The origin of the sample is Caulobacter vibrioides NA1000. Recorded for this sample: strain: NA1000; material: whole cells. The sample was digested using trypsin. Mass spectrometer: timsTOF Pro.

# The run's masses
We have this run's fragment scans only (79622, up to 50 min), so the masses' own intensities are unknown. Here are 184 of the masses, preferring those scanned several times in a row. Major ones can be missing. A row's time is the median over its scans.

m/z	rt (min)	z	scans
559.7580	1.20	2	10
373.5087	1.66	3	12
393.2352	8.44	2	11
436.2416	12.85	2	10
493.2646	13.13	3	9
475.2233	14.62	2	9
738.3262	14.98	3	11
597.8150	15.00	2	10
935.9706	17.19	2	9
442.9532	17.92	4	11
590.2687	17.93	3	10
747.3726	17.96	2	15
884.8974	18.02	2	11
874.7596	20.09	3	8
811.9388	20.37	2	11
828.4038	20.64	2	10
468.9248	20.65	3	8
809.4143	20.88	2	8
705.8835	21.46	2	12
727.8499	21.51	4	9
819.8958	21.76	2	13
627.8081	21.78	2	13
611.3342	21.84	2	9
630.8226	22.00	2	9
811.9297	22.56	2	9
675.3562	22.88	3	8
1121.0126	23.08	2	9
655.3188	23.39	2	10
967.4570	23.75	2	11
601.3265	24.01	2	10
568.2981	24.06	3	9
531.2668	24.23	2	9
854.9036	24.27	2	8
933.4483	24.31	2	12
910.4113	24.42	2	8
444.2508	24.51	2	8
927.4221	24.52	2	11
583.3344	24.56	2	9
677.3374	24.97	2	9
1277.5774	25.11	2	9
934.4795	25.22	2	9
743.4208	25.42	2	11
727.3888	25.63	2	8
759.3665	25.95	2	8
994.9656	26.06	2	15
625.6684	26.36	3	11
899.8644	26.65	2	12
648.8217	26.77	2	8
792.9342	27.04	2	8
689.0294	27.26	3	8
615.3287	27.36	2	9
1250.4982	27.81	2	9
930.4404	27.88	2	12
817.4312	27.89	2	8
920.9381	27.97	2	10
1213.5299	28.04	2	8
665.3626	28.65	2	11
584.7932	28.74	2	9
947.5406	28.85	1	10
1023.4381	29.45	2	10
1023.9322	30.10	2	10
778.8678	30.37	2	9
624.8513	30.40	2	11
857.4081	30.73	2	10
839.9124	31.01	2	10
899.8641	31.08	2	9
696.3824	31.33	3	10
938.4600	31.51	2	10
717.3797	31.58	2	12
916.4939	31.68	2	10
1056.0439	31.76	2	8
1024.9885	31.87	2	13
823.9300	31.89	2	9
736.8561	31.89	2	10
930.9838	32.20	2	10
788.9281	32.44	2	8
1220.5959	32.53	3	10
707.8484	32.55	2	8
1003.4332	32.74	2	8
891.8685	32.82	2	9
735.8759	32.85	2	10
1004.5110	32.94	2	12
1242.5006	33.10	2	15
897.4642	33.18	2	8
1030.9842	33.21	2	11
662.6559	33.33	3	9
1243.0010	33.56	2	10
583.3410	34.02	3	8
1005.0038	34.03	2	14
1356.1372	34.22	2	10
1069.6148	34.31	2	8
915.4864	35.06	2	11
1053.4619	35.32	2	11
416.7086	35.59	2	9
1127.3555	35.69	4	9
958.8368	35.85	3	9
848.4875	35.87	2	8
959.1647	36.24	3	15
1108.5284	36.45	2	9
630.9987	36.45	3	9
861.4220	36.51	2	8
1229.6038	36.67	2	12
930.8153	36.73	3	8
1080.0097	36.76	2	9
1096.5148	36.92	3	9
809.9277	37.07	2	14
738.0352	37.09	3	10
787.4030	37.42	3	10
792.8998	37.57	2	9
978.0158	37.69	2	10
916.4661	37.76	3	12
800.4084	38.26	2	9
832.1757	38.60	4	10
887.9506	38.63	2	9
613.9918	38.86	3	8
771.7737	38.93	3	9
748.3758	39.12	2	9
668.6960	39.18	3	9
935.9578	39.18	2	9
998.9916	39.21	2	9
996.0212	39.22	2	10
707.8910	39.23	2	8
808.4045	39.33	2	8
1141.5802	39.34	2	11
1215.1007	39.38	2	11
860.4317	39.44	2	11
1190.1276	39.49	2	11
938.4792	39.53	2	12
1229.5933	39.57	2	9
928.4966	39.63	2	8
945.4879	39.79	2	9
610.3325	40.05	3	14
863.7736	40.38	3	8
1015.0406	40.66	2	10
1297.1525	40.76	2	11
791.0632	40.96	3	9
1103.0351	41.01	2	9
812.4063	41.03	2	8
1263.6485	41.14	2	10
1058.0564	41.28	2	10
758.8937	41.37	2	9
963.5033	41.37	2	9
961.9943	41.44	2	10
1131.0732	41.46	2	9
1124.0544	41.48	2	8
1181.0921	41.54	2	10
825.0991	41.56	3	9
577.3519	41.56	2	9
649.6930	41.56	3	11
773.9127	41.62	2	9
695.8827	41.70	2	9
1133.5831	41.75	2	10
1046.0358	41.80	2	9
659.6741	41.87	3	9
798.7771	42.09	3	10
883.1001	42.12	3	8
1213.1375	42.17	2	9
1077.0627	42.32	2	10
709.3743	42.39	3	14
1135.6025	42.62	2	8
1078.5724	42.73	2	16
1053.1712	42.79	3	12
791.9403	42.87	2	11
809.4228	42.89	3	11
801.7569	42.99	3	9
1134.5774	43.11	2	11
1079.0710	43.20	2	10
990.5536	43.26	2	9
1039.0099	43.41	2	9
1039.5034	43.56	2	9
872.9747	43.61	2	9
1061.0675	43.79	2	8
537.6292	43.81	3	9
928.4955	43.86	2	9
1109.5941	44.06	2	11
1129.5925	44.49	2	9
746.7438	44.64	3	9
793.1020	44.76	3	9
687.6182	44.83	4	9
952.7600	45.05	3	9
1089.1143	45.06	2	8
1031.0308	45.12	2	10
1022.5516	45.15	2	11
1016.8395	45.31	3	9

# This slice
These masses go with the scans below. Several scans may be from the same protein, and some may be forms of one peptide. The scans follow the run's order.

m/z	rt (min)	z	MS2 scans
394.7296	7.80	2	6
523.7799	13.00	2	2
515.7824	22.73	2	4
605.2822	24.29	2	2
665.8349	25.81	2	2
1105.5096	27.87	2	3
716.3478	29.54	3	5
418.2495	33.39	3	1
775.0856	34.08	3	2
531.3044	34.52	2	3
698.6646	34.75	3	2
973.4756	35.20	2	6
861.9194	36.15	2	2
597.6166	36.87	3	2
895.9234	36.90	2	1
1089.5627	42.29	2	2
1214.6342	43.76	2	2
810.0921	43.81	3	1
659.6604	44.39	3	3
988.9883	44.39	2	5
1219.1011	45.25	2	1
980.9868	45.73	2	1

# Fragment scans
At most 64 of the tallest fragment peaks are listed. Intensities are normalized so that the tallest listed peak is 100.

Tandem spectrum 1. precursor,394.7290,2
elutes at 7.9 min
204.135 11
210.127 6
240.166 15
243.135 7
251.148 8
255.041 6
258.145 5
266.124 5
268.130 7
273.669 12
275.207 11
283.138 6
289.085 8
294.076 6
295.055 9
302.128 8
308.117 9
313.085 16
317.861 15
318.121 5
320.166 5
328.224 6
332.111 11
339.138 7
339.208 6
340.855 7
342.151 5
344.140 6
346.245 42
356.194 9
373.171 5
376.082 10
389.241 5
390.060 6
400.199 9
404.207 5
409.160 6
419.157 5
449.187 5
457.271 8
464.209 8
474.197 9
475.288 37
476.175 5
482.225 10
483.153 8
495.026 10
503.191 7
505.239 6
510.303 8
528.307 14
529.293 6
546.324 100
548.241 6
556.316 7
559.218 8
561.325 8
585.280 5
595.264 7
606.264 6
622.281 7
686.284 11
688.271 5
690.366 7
Peak identities:
275.207  y(2)
346.245  y(3)
475.288  y(4)
546.324  y(5)
273.669  y(5)^2
243.135  b(2)
457.271  y(4)-18
528.307  y(5)-18
529.293  y(5)-17
Call: ELAEAKK - high
Protein: Alanine--tRNA ligase (alaS, Q9A5C1)

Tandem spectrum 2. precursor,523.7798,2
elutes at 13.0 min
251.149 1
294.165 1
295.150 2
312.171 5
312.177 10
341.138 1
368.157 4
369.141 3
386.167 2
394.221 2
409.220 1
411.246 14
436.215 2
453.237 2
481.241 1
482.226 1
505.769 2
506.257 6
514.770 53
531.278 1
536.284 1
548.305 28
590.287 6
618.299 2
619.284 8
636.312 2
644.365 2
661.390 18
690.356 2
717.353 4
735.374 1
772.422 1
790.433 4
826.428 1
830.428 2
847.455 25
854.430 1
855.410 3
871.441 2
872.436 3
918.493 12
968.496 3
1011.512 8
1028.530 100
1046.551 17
Peak identities:
312.177  y(2)
411.246  y(3)
548.305  y(4)
661.390  y(5)
790.433  y(6)
847.455  y(7)
918.493  y(8)
386.167  b(4)
636.312  b(6)
735.374  b(7)
872.436  b(8)
294.165  y(2)-18
295.150  y(2)-17
394.221  y(3)-17
531.278  y(4)-17
644.365  y(5)-17
772.422  y(6)-18
830.428  y(7)-17
368.157  b(4)-18
369.141  b(4)-17
481.241  b(5)-18
482.226  b(5)-17
618.299  b(6)-18
619.284  b(6)-17
854.430  b(8)-18
855.410  b(8)-17
514.770  parent-18^2
1046.551  parent
251.149  int LH
Call: QAGELHVHR - very high
Protein: Alanine--tRNA ligase (alaS, Q9A5C1)

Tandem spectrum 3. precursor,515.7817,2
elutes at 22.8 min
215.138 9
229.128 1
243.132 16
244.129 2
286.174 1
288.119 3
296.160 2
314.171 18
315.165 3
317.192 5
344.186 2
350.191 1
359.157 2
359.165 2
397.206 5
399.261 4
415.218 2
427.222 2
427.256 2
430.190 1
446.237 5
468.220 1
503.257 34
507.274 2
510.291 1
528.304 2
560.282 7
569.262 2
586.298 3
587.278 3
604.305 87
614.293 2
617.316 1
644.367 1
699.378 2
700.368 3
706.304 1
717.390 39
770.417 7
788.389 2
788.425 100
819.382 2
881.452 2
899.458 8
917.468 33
Peak identities:
317.192  y(3)
446.237  y(4)
503.257  y(5)
604.305  y(6)
717.390  y(7)
788.425  y(8)
917.468  y(9)
243.132  b(2)
314.171  b(3)
427.256  b(4)
528.304  b(5)
229.128  y(2)-17
586.298  y(6)-18
587.278  y(6)-17
699.378  y(7)-18
700.368  y(7)-17
350.191  y(7)-18^2
770.417  y(8)-18
899.458  y(9)-18
296.160  b(3)-18
510.291  b(5)-18
215.138  a(2)
286.174  a(3)
399.261  a(4)
288.119  int TGE
359.157  int TGEA
415.218  int EALT
Call: IEALTGEAAR - very high
Protein: Alanine--tRNA ligase (alaS, Q9A5C1)

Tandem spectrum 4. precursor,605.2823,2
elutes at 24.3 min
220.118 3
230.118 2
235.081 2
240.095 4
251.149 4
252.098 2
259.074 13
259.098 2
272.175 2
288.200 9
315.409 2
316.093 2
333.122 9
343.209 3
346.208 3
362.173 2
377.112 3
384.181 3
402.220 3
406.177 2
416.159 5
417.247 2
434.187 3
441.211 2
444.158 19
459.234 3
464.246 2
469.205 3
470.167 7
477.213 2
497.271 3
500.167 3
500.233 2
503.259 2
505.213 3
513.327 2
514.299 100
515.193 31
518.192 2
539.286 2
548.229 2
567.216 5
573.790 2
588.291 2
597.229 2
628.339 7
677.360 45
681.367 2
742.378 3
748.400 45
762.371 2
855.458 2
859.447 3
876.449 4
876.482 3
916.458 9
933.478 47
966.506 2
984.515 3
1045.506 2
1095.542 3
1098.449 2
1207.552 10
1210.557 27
Peak identities:
288.200  y(2)
417.247  y(3)
514.299  y(4)
677.360  y(5)
748.400  y(6)
876.449  y(7)
933.478  y(8)
497.271  y(4)-17
916.458  y(8)-17
259.074  b(2)-18
316.093  b(3)-18
444.158  b(4)-18
469.205  b(5)-64
515.193  b(5)-18
333.122  int M[+15.9949]GQ
Call: EM[+15.9949]GQAYPELR - very high
Protein: Alanine--tRNA ligase (alaS, Q9A5C1)

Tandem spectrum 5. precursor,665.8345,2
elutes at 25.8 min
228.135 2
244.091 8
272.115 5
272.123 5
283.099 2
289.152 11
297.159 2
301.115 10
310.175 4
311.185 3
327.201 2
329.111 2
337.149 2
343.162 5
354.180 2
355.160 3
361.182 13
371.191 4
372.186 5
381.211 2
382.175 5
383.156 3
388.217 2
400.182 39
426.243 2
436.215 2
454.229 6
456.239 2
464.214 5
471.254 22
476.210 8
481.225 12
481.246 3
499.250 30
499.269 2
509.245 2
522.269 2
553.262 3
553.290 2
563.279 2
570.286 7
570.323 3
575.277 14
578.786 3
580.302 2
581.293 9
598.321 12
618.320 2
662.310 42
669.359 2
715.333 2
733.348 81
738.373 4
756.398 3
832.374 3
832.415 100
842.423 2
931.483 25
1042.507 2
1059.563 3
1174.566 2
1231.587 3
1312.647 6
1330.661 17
Peak identities:
361.182  y(3)
476.210  y(4)
575.277  y(5)
662.310  y(6)
733.348  y(7)
832.415  y(8)
931.483  y(9)
1174.566  y(11)
1231.587  y(12)
272.123  b(3)
400.182  b(4)
499.250  b(5)
598.321  b(6)
669.359  b(7)
715.333  y(7)-18
1042.507  y(10)-17
578.786  y(11)-18^2
382.175  b(4)-18
383.156  b(4)-17
481.246  b(5)-18
580.302  b(6)-18
581.293  b(6)-17
738.373  b(8)-18
372.186  a(4)
471.254  a(5)
570.323  a(6)
1330.661  parent
228.135  int QV
244.091  int DQ
301.115  int GDQ
327.201  int QVV
343.162  int DQV
Call: VGDQVVASVDADR - very high
Protein: Alanine--tRNA ligase (alaS, Q9A5C1)

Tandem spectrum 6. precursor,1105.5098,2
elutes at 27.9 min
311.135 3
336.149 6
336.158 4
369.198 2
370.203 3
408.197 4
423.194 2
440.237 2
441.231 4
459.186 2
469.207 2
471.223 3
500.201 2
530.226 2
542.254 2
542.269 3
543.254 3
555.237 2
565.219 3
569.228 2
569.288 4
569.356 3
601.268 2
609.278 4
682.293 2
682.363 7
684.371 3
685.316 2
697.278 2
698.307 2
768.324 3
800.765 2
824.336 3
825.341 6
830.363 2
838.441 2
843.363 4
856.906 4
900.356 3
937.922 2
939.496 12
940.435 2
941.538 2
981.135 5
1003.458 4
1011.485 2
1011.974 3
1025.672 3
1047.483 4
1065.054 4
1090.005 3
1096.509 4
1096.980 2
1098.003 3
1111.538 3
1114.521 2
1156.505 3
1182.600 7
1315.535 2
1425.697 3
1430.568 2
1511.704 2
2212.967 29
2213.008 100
Peak identities:
369.198  y(3)
440.237  y(4)
569.288  y(5)
682.363  y(6)
838.441  y(8)
939.496  y(9)
1111.538  y(11)
1182.600  y(12)
1511.704  y(16)
937.922  y(19)^2
1011.485  y(20)^2
336.158  b(3)
843.363  b(8)
900.356  b(9)
1156.505  b(12)
768.324  b(7)-18
825.341  b(8)-18
1096.509  parent-18^2
1096.980  parent-17^2
469.207  int SFYA
Call: TSFYAESGGQAGDTGVIEAHGR - very high
Protein: Alanine--tRNA ligase (alaS, Q9A5C1)

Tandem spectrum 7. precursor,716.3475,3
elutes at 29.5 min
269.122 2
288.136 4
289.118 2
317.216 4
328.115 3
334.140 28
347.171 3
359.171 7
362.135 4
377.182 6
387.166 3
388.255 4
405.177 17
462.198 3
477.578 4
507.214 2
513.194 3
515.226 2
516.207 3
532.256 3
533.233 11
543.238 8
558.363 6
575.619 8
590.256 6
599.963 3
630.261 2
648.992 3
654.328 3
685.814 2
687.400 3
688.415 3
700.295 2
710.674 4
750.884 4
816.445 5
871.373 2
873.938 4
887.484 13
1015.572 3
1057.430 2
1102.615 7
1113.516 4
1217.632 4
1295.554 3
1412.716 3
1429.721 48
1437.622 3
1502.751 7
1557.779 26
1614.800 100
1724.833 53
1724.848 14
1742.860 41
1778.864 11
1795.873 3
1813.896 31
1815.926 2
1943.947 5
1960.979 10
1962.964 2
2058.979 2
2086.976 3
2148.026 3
Peak identities:
317.216  y(3)
388.255  y(4)
558.363  y(6)
687.400  y(7)
816.445  y(8)
887.484  y(9)
1015.572  y(10)
1102.615  y(11)
1217.632  y(12)
1429.721  y(14)
750.884  y(15)^2
1557.779  y(16)
1614.800  y(17)
1742.860  y(18)
1813.896  y(19)
1960.979  y(20)
654.328  y(20)^3
334.140  b(3)
405.177  b(4)
533.233  b(5)
590.256  b(6)
1724.848  y(18)-18
1795.873  y(19)-18
1943.947  y(20)-17
2058.979  y(21)-17
387.166  b(4)-18
515.226  b(5)-18
516.207  b(5)-17
630.261  b(7)-17
700.295  b(8)-18
871.373  b(18)-18^2
377.182  a(4)
710.674  parent-17^3
328.115  int PDD
347.171  int FAQ
462.198  int DFAQ
543.238  int PDDSK
Call: ADFAQGGAPDDSKAEEGLAAVK - very high
Protein: Alanine--tRNA ligase (alaS, Q9A5C1)

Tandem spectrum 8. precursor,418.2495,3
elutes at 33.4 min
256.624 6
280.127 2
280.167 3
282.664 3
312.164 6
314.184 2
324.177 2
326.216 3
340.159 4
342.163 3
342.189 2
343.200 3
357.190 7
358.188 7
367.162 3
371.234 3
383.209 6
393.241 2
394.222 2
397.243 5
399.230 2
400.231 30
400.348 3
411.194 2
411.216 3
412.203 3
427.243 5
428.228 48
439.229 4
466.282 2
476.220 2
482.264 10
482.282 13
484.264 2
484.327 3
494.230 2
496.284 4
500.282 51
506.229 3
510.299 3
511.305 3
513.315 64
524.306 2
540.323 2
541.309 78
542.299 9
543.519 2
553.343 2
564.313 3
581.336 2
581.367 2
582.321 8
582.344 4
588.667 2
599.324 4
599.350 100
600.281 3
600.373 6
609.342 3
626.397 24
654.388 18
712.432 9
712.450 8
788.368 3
Peak identities:
371.234  y(3)
500.282  y(4)
599.350  y(5)
712.432  y(6)
357.190  b(3)
428.228  b(4)
541.309  b(5)
654.388  b(6)
482.264  y(4)-18
581.336  y(5)-18
582.321  y(5)-17
340.159  b(3)-17
411.194  b(4)-17
400.231  a(4)
513.315  a(5)
626.397  a(6)
Call: RAEALIVET[-18.0106]LR - moderate; else RAEALIVE[-18.0106]TLR - very low
Protein: Alanine--tRNA ligase (alaS, Q9A5C1)

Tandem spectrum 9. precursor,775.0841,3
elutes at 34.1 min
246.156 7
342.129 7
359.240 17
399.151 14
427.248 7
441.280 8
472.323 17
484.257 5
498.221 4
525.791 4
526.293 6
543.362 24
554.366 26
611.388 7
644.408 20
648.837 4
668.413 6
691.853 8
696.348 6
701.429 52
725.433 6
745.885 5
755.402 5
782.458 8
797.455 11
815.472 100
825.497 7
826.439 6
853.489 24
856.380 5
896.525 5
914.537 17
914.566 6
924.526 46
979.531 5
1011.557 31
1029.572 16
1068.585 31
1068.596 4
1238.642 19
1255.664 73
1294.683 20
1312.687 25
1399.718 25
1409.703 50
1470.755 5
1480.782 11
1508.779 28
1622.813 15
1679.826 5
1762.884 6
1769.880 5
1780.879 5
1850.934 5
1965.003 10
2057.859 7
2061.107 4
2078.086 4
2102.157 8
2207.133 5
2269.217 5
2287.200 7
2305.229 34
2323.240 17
Peak identities:
246.156  y(2)
359.240  y(3)
472.323  y(4)
543.362  y(5)
644.408  y(6)
701.429  y(7)
815.472  y(8)
914.537  y(9)
1029.572  y(10)
1255.664  y(12)
1312.687  y(13)
1399.718  y(14)
1470.755  y(15)
1769.880  y(20)
441.280  b(4)
554.366  b(5)
611.388  b(6)
668.413  b(7)
725.433  b(8)
782.458  b(9)
853.489  b(10)
427.248  b(10)^2
924.526  b(11)
1011.557  b(12)
1068.585  b(13)
1294.683  b(15)
1409.703  b(16)
1508.779  b(17)
1622.813  b(18)
1679.826  b(19)
1780.879  b(20)
1965.003  b(22)
2078.086  b(23)
797.455  y(8)-18
896.525  y(9)-18
1238.642  y(12)-17
691.853  y(14)-17^2
525.791  b(13)-18^2
696.348  b(16)-18^2
745.885  b(17)-18^2
1762.884  b(20)-18
825.497  a(10)
1480.782  a(17)
2323.240  parent
342.129  int PED
399.151  int GPED
Call: KQLALGGGGAASGPEDVNGTALIAR - very high
Protein: Alanine--tRNA ligase (alaS, Q9A5C1)

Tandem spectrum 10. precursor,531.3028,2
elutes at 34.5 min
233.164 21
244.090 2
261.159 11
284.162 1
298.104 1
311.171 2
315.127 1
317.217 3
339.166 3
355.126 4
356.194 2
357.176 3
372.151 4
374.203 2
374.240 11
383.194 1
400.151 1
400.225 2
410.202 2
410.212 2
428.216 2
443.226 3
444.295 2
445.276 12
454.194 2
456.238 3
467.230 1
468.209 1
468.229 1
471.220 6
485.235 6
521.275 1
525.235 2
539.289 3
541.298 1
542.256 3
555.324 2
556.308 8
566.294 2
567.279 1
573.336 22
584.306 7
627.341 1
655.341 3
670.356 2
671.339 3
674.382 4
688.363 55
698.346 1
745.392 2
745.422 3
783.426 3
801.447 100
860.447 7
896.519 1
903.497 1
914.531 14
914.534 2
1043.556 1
Peak identities:
317.217  y(3)
445.276  y(5)
573.336  y(6)
801.447  y(8)
914.531  y(9)
261.159  b(2)
374.240  b(3)
688.363  b(6)
745.392  b(7)
556.308  y(6)-17
783.426  y(8)-18
896.519  y(9)-18
670.356  b(6)-18
671.339  b(6)-17
233.164  a(2)
315.127  int DQA
356.194  int QAGV
357.176  int LDQ
428.216  int LDQA
Call: FLLDQAGVAK - very high
Protein: Alanine--tRNA ligase (alaS, Q9A5C1)
Likely also present: DGAQGLLTMR, charge 2, m/z 531.27; its peaks: b(3) 244.090, b(4) 372.151, b(6) 542.256, b(7) 655.341

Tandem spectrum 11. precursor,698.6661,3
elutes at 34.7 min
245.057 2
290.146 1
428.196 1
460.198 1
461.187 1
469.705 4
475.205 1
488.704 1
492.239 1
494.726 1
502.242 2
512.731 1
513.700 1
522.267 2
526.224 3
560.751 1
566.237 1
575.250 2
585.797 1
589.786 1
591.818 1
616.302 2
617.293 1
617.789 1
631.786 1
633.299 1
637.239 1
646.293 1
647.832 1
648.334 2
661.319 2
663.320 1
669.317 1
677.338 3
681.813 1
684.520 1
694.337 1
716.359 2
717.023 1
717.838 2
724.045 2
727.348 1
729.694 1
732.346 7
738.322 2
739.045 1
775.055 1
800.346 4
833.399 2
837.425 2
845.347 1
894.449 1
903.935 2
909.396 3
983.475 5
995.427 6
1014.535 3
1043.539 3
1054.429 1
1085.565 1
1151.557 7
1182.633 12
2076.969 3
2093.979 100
Peak identities:
290.146  y(2)
661.319  y(5)
732.346  y(6)
833.399  y(7)
1043.539  y(9)
522.267  y(9)^2
647.832  y(12)^2
566.237  b(4)
800.346  b(6)
526.224  b(9)^2
681.813  b(12)^2
502.242  b(4)-64
460.198  b(7)-18^2
488.704  b(8)-18^2
2093.979  parent
Call: M[+15.9949]RFDFSHGGPLTAEELDR - high
Protein: Alanine--tRNA ligase (alaS, Q9A5C1)

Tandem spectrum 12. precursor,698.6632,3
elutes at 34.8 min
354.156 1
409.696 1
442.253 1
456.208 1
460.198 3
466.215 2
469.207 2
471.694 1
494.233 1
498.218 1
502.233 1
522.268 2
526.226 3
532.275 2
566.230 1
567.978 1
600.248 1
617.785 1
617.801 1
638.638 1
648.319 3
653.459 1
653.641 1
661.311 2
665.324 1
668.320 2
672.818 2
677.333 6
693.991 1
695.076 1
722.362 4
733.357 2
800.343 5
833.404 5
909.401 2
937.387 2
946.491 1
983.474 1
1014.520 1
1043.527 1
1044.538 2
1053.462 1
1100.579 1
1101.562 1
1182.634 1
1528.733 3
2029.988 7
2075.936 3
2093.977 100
The same precursor as scan 11 and at about the same time. The peaks in common include that scan's b(4), b(6), b(9)^2, y(5), y(7), y(9) and y(9)^2.
Peak identities:
532.275  y(4)
661.311  y(5)
833.404  y(7)
946.491  y(8)
1043.527  y(9)
522.268  y(9)^2
1100.579  y(10)
1528.733  y(14)
566.230  b(4)
800.343  b(6)
937.387  b(7)
469.207  b(7)^2
526.226  b(9)^2
460.198  b(7)-18^2
672.818  b(12)-18^2
909.401  a(7)
677.333  parent-64^3
2093.977  parent
Call: M[+15.9949]RFDFSHGGPLTAEELDR - very high
Protein: Alanine--tRNA ligase (alaS, Q9A5C1)

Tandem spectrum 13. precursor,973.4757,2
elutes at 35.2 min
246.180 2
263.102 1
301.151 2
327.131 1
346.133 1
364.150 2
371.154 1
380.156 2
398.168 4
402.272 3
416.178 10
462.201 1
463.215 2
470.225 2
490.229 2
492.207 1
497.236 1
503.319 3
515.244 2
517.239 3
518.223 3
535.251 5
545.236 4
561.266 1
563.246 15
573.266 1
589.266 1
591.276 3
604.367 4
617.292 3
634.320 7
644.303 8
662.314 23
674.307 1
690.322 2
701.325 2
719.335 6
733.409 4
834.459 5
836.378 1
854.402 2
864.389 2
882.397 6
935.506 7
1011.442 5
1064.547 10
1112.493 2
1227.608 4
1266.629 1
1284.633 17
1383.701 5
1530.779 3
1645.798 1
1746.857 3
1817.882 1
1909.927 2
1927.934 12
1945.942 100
Peak identities:
246.180  y(2)
402.272  y(4)
503.319  y(5)
604.367  y(6)
733.409  y(7)
834.459  y(8)
935.506  y(9)
1064.547  y(10)
1227.608  y(11)
1284.633  y(12)
1383.701  y(13)
1530.779  y(14)
1645.798  y(15)
1746.857  y(16)
1817.882  y(17)
301.151  b(4)
416.178  b(5)
563.246  b(6)
662.314  b(7)
719.335  b(8)
882.397  b(9)
1011.442  b(10)
1112.493  b(11)
1266.629  y(12)-18
398.168  b(5)-18
545.236  b(6)-18
644.303  b(7)-18
701.325  b(8)-18
864.389  b(9)-18
535.251  a(6)
634.320  a(7)
854.402  a(9)
1945.942  parent
263.102  int DF
364.150  int TDF
Call: AGATDFVGYETTETTGVVK - very high
Protein: Alanine--tRNA ligase (alaS, Q9A5C1)

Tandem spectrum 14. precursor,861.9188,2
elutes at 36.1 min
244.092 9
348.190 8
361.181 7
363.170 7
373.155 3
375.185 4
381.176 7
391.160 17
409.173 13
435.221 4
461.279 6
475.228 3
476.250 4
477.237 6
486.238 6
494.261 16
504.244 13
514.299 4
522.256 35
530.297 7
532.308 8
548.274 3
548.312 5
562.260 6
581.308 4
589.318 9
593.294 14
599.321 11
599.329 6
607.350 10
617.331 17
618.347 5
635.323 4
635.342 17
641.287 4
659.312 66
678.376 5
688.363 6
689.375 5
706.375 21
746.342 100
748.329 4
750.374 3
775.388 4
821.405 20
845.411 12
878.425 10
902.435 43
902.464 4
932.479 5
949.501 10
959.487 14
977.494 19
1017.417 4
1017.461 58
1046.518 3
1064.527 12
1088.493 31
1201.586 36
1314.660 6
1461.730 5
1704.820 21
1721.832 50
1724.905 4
Peak identities:
361.181  y(3)
475.228  y(4)
562.260  y(5)
659.312  y(6)
746.342  y(7)
845.411  y(8)
902.435  y(9)
1017.461  y(10)
1088.493  y(11)
1201.586  y(12)
1314.660  y(13)
1461.730  y(14)
409.173  b(4)
522.256  b(5)
635.342  b(6)
706.375  b(7)
821.405  b(8)
878.425  b(9)
977.494  b(10)
1064.527  b(11)
244.092  b(3)-18
391.160  b(4)-18
504.244  b(5)-18
617.331  b(6)-18
688.363  b(7)-18
959.487  b(10)-18
1046.518  b(11)-18
381.176  a(4)
494.261  a(5)
607.350  a(6)
949.501  a(10)
348.190  int SFL
435.221  int SSFL
461.279  int SFLL
Call: SSSFLLADGVSPSNEGR - very high
Protein: Alanine--tRNA ligase (alaS, Q9A5C1)

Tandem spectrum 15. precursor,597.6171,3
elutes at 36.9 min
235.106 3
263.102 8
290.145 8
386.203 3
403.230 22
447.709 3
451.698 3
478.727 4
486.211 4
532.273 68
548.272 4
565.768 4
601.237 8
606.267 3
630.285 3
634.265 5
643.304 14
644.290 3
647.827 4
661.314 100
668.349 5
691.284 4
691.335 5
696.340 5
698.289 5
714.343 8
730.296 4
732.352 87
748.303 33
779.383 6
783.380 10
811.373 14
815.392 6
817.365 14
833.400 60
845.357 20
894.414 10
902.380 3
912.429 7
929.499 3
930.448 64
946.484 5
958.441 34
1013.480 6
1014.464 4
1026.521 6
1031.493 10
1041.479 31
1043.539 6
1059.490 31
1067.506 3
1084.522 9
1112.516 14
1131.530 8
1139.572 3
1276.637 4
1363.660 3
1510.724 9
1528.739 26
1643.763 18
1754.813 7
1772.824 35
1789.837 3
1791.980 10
Relative to scan 12, this peptide measures about 303.14 Da lighter. The peaks in common include scan 12's y(4), y(5), y(7), y(8), y(9) and y(14).
Peak identities:
290.145  y(2)
403.230  y(3)
532.273  y(4)
661.314  y(5)
732.352  y(6)
833.400  y(7)
946.484  y(8)
1043.539  y(9)
647.827  y(12)^2
691.335  y(13)^2
1528.739  y(14)
1643.763  y(15)
263.102  b(2)
634.265  b(5)
691.284  b(6)
748.303  b(7)
845.357  b(8)
958.441  b(9)
1059.490  b(10)
565.768  b(11)^2
630.285  b(12)^2
386.203  y(3)-17
643.304  y(5)-18
644.290  y(5)-17
714.343  y(6)-18
815.392  y(7)-18
1139.572  y(11)-18
1276.637  y(12)-18
1363.660  y(13)-18
1510.724  y(14)-18
730.296  b(7)-18
1041.479  b(10)-18
1112.516  b(11)-18
235.106  a(2)
606.267  a(5)
817.365  a(8)
930.448  a(9)
1031.493  a(10)
Call: FDFSHGGPLTAEELDR - very high
Protein: Alanine--tRNA ligase (alaS, Q9A5C1)

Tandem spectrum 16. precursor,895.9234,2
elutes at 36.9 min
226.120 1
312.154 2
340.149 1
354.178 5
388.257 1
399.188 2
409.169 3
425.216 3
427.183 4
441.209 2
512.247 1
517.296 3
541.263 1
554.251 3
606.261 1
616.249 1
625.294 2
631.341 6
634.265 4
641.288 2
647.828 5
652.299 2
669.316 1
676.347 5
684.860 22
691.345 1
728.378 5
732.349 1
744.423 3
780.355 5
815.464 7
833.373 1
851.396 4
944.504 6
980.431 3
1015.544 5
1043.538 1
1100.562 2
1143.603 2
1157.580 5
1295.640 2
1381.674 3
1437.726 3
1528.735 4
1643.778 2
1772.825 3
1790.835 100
Same neutral mass as scan 15, at another charge and at about the same time. Recurring here: that scan's b(5), y(6), y(9), y(12)^2, y(13)^2, y(14) and y(15).
Peak identities:
732.349  y(6)
1043.538  y(9)
1100.562  y(10)
1157.580  y(11)
647.828  y(12)^2
1381.674  y(13)
691.345  y(13)^2
1528.735  y(14)
1643.778  y(15)
634.265  b(5)
616.249  b(5)-18
1790.835  parent
Call: FDFSHGGPLTAEELDR - high
Protein: Alanine--tRNA ligase (alaS, Q9A5C1)

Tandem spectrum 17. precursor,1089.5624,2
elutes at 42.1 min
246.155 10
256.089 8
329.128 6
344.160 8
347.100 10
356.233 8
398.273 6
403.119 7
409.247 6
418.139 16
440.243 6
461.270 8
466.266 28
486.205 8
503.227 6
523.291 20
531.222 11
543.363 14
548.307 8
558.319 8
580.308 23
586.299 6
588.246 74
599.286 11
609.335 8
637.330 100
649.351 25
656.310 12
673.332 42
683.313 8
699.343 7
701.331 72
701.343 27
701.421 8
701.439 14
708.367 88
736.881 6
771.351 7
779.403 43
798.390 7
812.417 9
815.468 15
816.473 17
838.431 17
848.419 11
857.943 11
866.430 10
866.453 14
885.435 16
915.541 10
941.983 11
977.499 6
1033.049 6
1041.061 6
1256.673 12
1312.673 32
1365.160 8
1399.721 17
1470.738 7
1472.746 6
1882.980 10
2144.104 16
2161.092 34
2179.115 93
Compared with scan 9, the neutral mass is about 145.12 Da lighter. Recurring here: scan 9's y(2), y(5), y(7), y(8), y(13), y(14) and y(15). Shifted by that mass: that scan's b(5) to 409.247 (b(4) here), b(6) to 466.266 (b(5) here), b(7) to 523.291 (b(6) here), b(8) to 580.308 (b(7) here), b(9) to 637.330 (b(8) here).
Peak identities:
246.155  y(2)
543.363  y(5)
701.439  y(7)
815.468  y(8)
1312.673  y(13)
1399.721  y(14)
1470.738  y(15)
885.435  y(20)^2
1882.980  y(21)
941.983  y(21)^2
977.499  y(22)^2
409.247  b(4)
466.266  b(5)
523.291  b(6)
580.308  b(7)
637.330  b(8)
708.367  b(9)
779.403  b(10)
866.430  b(11)
848.419  b(11)-18
609.335  a(8)
Call: [-17.0265]-QLALGGGGAASGPEDVNGTALIAR - very high
Protein: Alanine--tRNA ligase (alaS, Q9A5C1)

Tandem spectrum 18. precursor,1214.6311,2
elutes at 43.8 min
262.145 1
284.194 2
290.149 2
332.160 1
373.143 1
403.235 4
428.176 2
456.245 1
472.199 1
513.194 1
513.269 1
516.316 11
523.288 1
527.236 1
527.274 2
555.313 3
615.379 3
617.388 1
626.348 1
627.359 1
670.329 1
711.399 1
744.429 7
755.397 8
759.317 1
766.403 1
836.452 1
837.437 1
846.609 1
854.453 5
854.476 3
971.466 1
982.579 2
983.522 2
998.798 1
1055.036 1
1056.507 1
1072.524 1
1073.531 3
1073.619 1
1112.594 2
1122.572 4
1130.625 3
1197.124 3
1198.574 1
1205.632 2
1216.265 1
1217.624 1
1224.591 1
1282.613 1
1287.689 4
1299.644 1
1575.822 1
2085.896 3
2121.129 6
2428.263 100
Peak identities:
290.149  y(2)
403.235  y(3)
516.316  y(4)
615.379  y(5)
744.429  y(6)
1287.689  y(12)
837.437  y(16)^2
1122.572  y(22)^2
284.194  b(3)
555.313  b(6)
626.348  b(7)
755.397  b(8)
854.453  b(9)
983.522  b(10)
1299.644  b(14)
1112.594  y(10)-17
836.452  b(9)-18
2121.129  b(22)-18
1205.632  parent-18^2
2428.263  parent
Call: AIVVDGAEVESASAGQTVEVLLDR - very high
Protein: Alanine--tRNA ligase (alaS, Q9A5C1)

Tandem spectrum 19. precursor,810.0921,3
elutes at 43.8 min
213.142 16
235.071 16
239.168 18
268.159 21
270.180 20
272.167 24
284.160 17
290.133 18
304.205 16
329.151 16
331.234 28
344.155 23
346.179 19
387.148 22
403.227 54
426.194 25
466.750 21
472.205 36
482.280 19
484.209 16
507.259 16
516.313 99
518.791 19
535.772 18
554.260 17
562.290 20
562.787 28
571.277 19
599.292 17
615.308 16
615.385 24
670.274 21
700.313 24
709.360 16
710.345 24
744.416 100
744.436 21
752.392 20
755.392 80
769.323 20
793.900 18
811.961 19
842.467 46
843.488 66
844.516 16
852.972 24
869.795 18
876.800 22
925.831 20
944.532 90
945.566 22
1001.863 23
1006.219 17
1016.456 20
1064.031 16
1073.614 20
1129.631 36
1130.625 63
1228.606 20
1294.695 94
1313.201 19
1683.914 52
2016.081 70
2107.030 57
Same neutral mass as scan 18, in a different charge state and at about the same time. Shared peaks include that scan's b(8), y(3), y(4), y(5) and y(6).
Peak identities:
403.227  y(3)
516.313  y(4)
615.385  y(5)
744.416  y(6)
843.488  y(7)
944.532  y(8)
1129.631  y(10)
755.392  b(8)
1228.606  b(13)
1064.031  y(21)-18^2
344.155  int SAGQ
Call: AIVVDGAEVESASAGQTVEVLLDR - high
Protein: Alanine--tRNA ligase (alaS, Q9A5C1)

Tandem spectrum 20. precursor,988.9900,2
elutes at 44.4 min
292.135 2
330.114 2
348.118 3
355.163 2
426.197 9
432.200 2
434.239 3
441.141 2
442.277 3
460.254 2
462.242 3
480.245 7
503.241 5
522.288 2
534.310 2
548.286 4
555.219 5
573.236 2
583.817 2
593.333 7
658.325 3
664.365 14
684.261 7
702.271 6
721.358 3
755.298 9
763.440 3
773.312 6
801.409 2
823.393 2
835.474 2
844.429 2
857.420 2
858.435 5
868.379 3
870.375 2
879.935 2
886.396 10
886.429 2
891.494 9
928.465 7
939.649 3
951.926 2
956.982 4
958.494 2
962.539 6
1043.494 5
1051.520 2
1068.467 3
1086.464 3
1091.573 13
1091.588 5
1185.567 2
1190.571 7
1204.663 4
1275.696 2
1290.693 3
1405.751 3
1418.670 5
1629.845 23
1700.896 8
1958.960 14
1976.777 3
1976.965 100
Peak identities:
480.245  y(4)
593.333  y(5)
664.365  y(6)
763.440  y(7)
891.494  y(9)
962.539  y(10)
1091.573  y(11)
1204.663  y(12)
1275.696  y(13)
1629.845  y(16)
1700.896  y(17)
348.118  b(3)
573.236  b(5)
702.271  b(6)
773.312  b(7)
886.396  b(8)
1086.464  b(10)
462.242  y(4)-18
330.114  b(3)-18
555.219  b(5)-18
684.261  b(6)-18
755.298  b(7)-18
868.379  b(8)-18
1068.467  b(10)-18
956.982  parent-64^2
1976.965  parent
355.163  int PQE
426.197  int APQE
Call: EM[+15.9949]APQEAIEAGAVALFGEK - very high
Protein: Alanine--tRNA ligase (alaS, Q9A5C1)

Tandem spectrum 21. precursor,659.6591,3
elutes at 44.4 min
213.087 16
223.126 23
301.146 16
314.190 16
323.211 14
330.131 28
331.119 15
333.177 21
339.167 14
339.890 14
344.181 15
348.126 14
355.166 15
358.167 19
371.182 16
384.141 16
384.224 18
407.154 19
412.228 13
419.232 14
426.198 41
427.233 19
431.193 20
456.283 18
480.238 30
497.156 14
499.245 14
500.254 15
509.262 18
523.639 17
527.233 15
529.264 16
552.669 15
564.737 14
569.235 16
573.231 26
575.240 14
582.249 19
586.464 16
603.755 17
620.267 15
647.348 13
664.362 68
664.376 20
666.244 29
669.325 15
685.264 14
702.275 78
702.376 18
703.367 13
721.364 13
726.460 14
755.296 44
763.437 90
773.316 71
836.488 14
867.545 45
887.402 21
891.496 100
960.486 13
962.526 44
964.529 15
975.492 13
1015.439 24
Same neutral mass as scan 20, at another charge and at about the same time. Shared peaks include that scan's b(5), b(6), b(7), y(4), y(6), y(7), y(9) and y(10).
Peak identities:
333.177  y(3)
480.238  y(4)
664.362  y(6)
763.437  y(7)
891.496  y(9)
962.526  y(10)
348.126  b(3)
573.231  b(5)
702.275  b(6)
773.316  b(7)
1015.439  b(9)
647.348  y(6)-17
213.087  b(2)-64
755.296  b(7)-18
426.198  int APQE
Call: EM[+15.9949]APQEAIEAGAVALFGEK - very high
Protein: Alanine--tRNA ligase (alaS, Q9A5C1)

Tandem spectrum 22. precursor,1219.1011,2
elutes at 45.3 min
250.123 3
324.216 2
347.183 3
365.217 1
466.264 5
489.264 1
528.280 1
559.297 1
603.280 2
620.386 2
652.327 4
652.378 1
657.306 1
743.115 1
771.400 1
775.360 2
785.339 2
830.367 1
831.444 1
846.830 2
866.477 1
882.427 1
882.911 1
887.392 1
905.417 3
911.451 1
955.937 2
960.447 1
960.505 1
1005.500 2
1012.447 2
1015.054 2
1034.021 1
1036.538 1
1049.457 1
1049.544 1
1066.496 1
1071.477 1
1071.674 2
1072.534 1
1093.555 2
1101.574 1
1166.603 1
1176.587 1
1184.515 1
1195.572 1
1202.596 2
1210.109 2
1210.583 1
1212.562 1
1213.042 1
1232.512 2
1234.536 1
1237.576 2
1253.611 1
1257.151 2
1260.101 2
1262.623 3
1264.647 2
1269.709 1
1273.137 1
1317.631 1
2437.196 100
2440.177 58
Peak identities:
365.217  y(3)
466.264  y(4)
652.327  y(6)
1036.538  y(10)
1093.555  y(11)
603.280  b(6)
1202.596  b(12)
785.339  b(8)-18
911.451  b(10)-64
1071.477  b(11)-18
1210.109  parent-18^2
1210.583  parent-17^2
2437.196  parent
Call: GM[+15.9949]GLLDEATANLAAGGVLDGETAFK - high
Protein: Alanine--tRNA ligase (alaS, Q9A5C1)

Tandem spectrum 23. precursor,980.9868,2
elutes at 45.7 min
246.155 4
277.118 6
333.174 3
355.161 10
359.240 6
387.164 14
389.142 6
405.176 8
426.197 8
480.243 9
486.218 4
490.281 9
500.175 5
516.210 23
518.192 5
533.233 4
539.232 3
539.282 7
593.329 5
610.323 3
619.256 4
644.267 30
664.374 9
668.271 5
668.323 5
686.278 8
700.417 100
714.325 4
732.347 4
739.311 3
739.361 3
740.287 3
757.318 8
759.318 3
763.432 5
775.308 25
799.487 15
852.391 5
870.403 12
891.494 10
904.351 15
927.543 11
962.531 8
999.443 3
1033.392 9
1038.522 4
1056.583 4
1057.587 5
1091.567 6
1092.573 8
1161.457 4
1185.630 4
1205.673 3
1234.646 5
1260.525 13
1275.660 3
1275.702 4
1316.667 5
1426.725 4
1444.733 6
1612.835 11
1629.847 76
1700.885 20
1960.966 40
Relative to scan 21, the neutral mass is about 16.00 Da lighter. Recurring here: that scan's y(3), y(4), y(6), y(7), y(9) and y(10). Moved by the same mass: that scan's b(6) to 686.278, b(7) to 757.318, b(9) to 999.443.
Peak identities:
333.174  y(3)
480.243  y(4)
593.329  y(5)
664.374  y(6)
763.432  y(7)
891.494  y(9)
962.531  y(10)
1091.567  y(11)
1275.702  y(13)
1629.847  y(16)
1700.885  y(17)
686.278  b(6)
757.318  b(7)
870.403  b(8)
999.443  b(9)
1612.835  y(16)-17
539.232  b(5)-18
668.271  b(6)-18
739.311  b(7)-18
740.287  b(7)-17
852.391  b(8)-18
1960.966  parent
355.161  int PQE
426.197  int APQE
539.282  int PQEAI
668.323  int PQEAIE
Call: EMAPQEAIEAGAVALFGEK - very high
Protein: Alanine--tRNA ligase (alaS, Q9A5C1)

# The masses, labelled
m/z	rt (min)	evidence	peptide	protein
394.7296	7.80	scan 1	ELAEAKK	alaS
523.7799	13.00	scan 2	QAGELHVHR	alaS
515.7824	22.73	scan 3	IEALTGEAAR	alaS
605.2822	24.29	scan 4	EM[+15.9949]GQAYPELR	alaS
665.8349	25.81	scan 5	VGDQVVASVDADR	alaS
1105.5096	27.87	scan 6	TSFYAESGGQAGDTGVIEAHGR	alaS
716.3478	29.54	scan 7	ADFAQGGAPDDSKAEEGLAAVK	alaS
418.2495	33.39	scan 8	RAEALIVET[-18.0106]LR (site uncertain)	alaS
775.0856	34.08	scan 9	KQLALGGGGAASGPEDVNGTALIAR	alaS
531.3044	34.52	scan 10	FLLDQAGVAK	alaS
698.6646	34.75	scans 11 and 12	M[+15.9949]RFDFSHGGPLTAEELDR	alaS
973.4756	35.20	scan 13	AGATDFVGYETTETTGVVK	alaS
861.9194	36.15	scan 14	SSSFLLADGVSPSNEGR	alaS
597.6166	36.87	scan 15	FDFSHGGPLTAEELDR	alaS
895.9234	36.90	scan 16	FDFSHGGPLTAEELDR	alaS
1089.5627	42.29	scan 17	[-17.0265]-QLALGGGGAASGPEDVNGTALIAR	alaS
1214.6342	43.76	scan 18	AIVVDGAEVESASAGQTVEVLLDR	alaS
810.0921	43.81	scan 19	AIVVDGAEVESASAGQTVEVLLDR	alaS
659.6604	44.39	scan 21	EM[+15.9949]APQEAIEAGAVALFGEK	alaS
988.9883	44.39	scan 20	EM[+15.9949]APQEAIEAGAVALFGEK	alaS
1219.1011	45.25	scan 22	GM[+15.9949]GLLDEATANLAAGGVLDGETAFK	alaS
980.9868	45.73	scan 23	EMAPQEAIEAGAVALFGEK	alaS

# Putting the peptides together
- Scans 1, 2, 3, 4, 5, 6, 7, 8, 9, 10, 11, 12, 13, 14, 15, 16, 17, 18, 19, 20, 21, 22 and 23: 18 peptides of Alanine--tRNA ligase (alaS, Q9A5C1). These scans cover residues 282-298, 333-353, 366-390, 452-516, 526-534, 543-555, 593-610, 629-647, 702-711, 713-722, 752-782 and 854-875 of its 880 residues.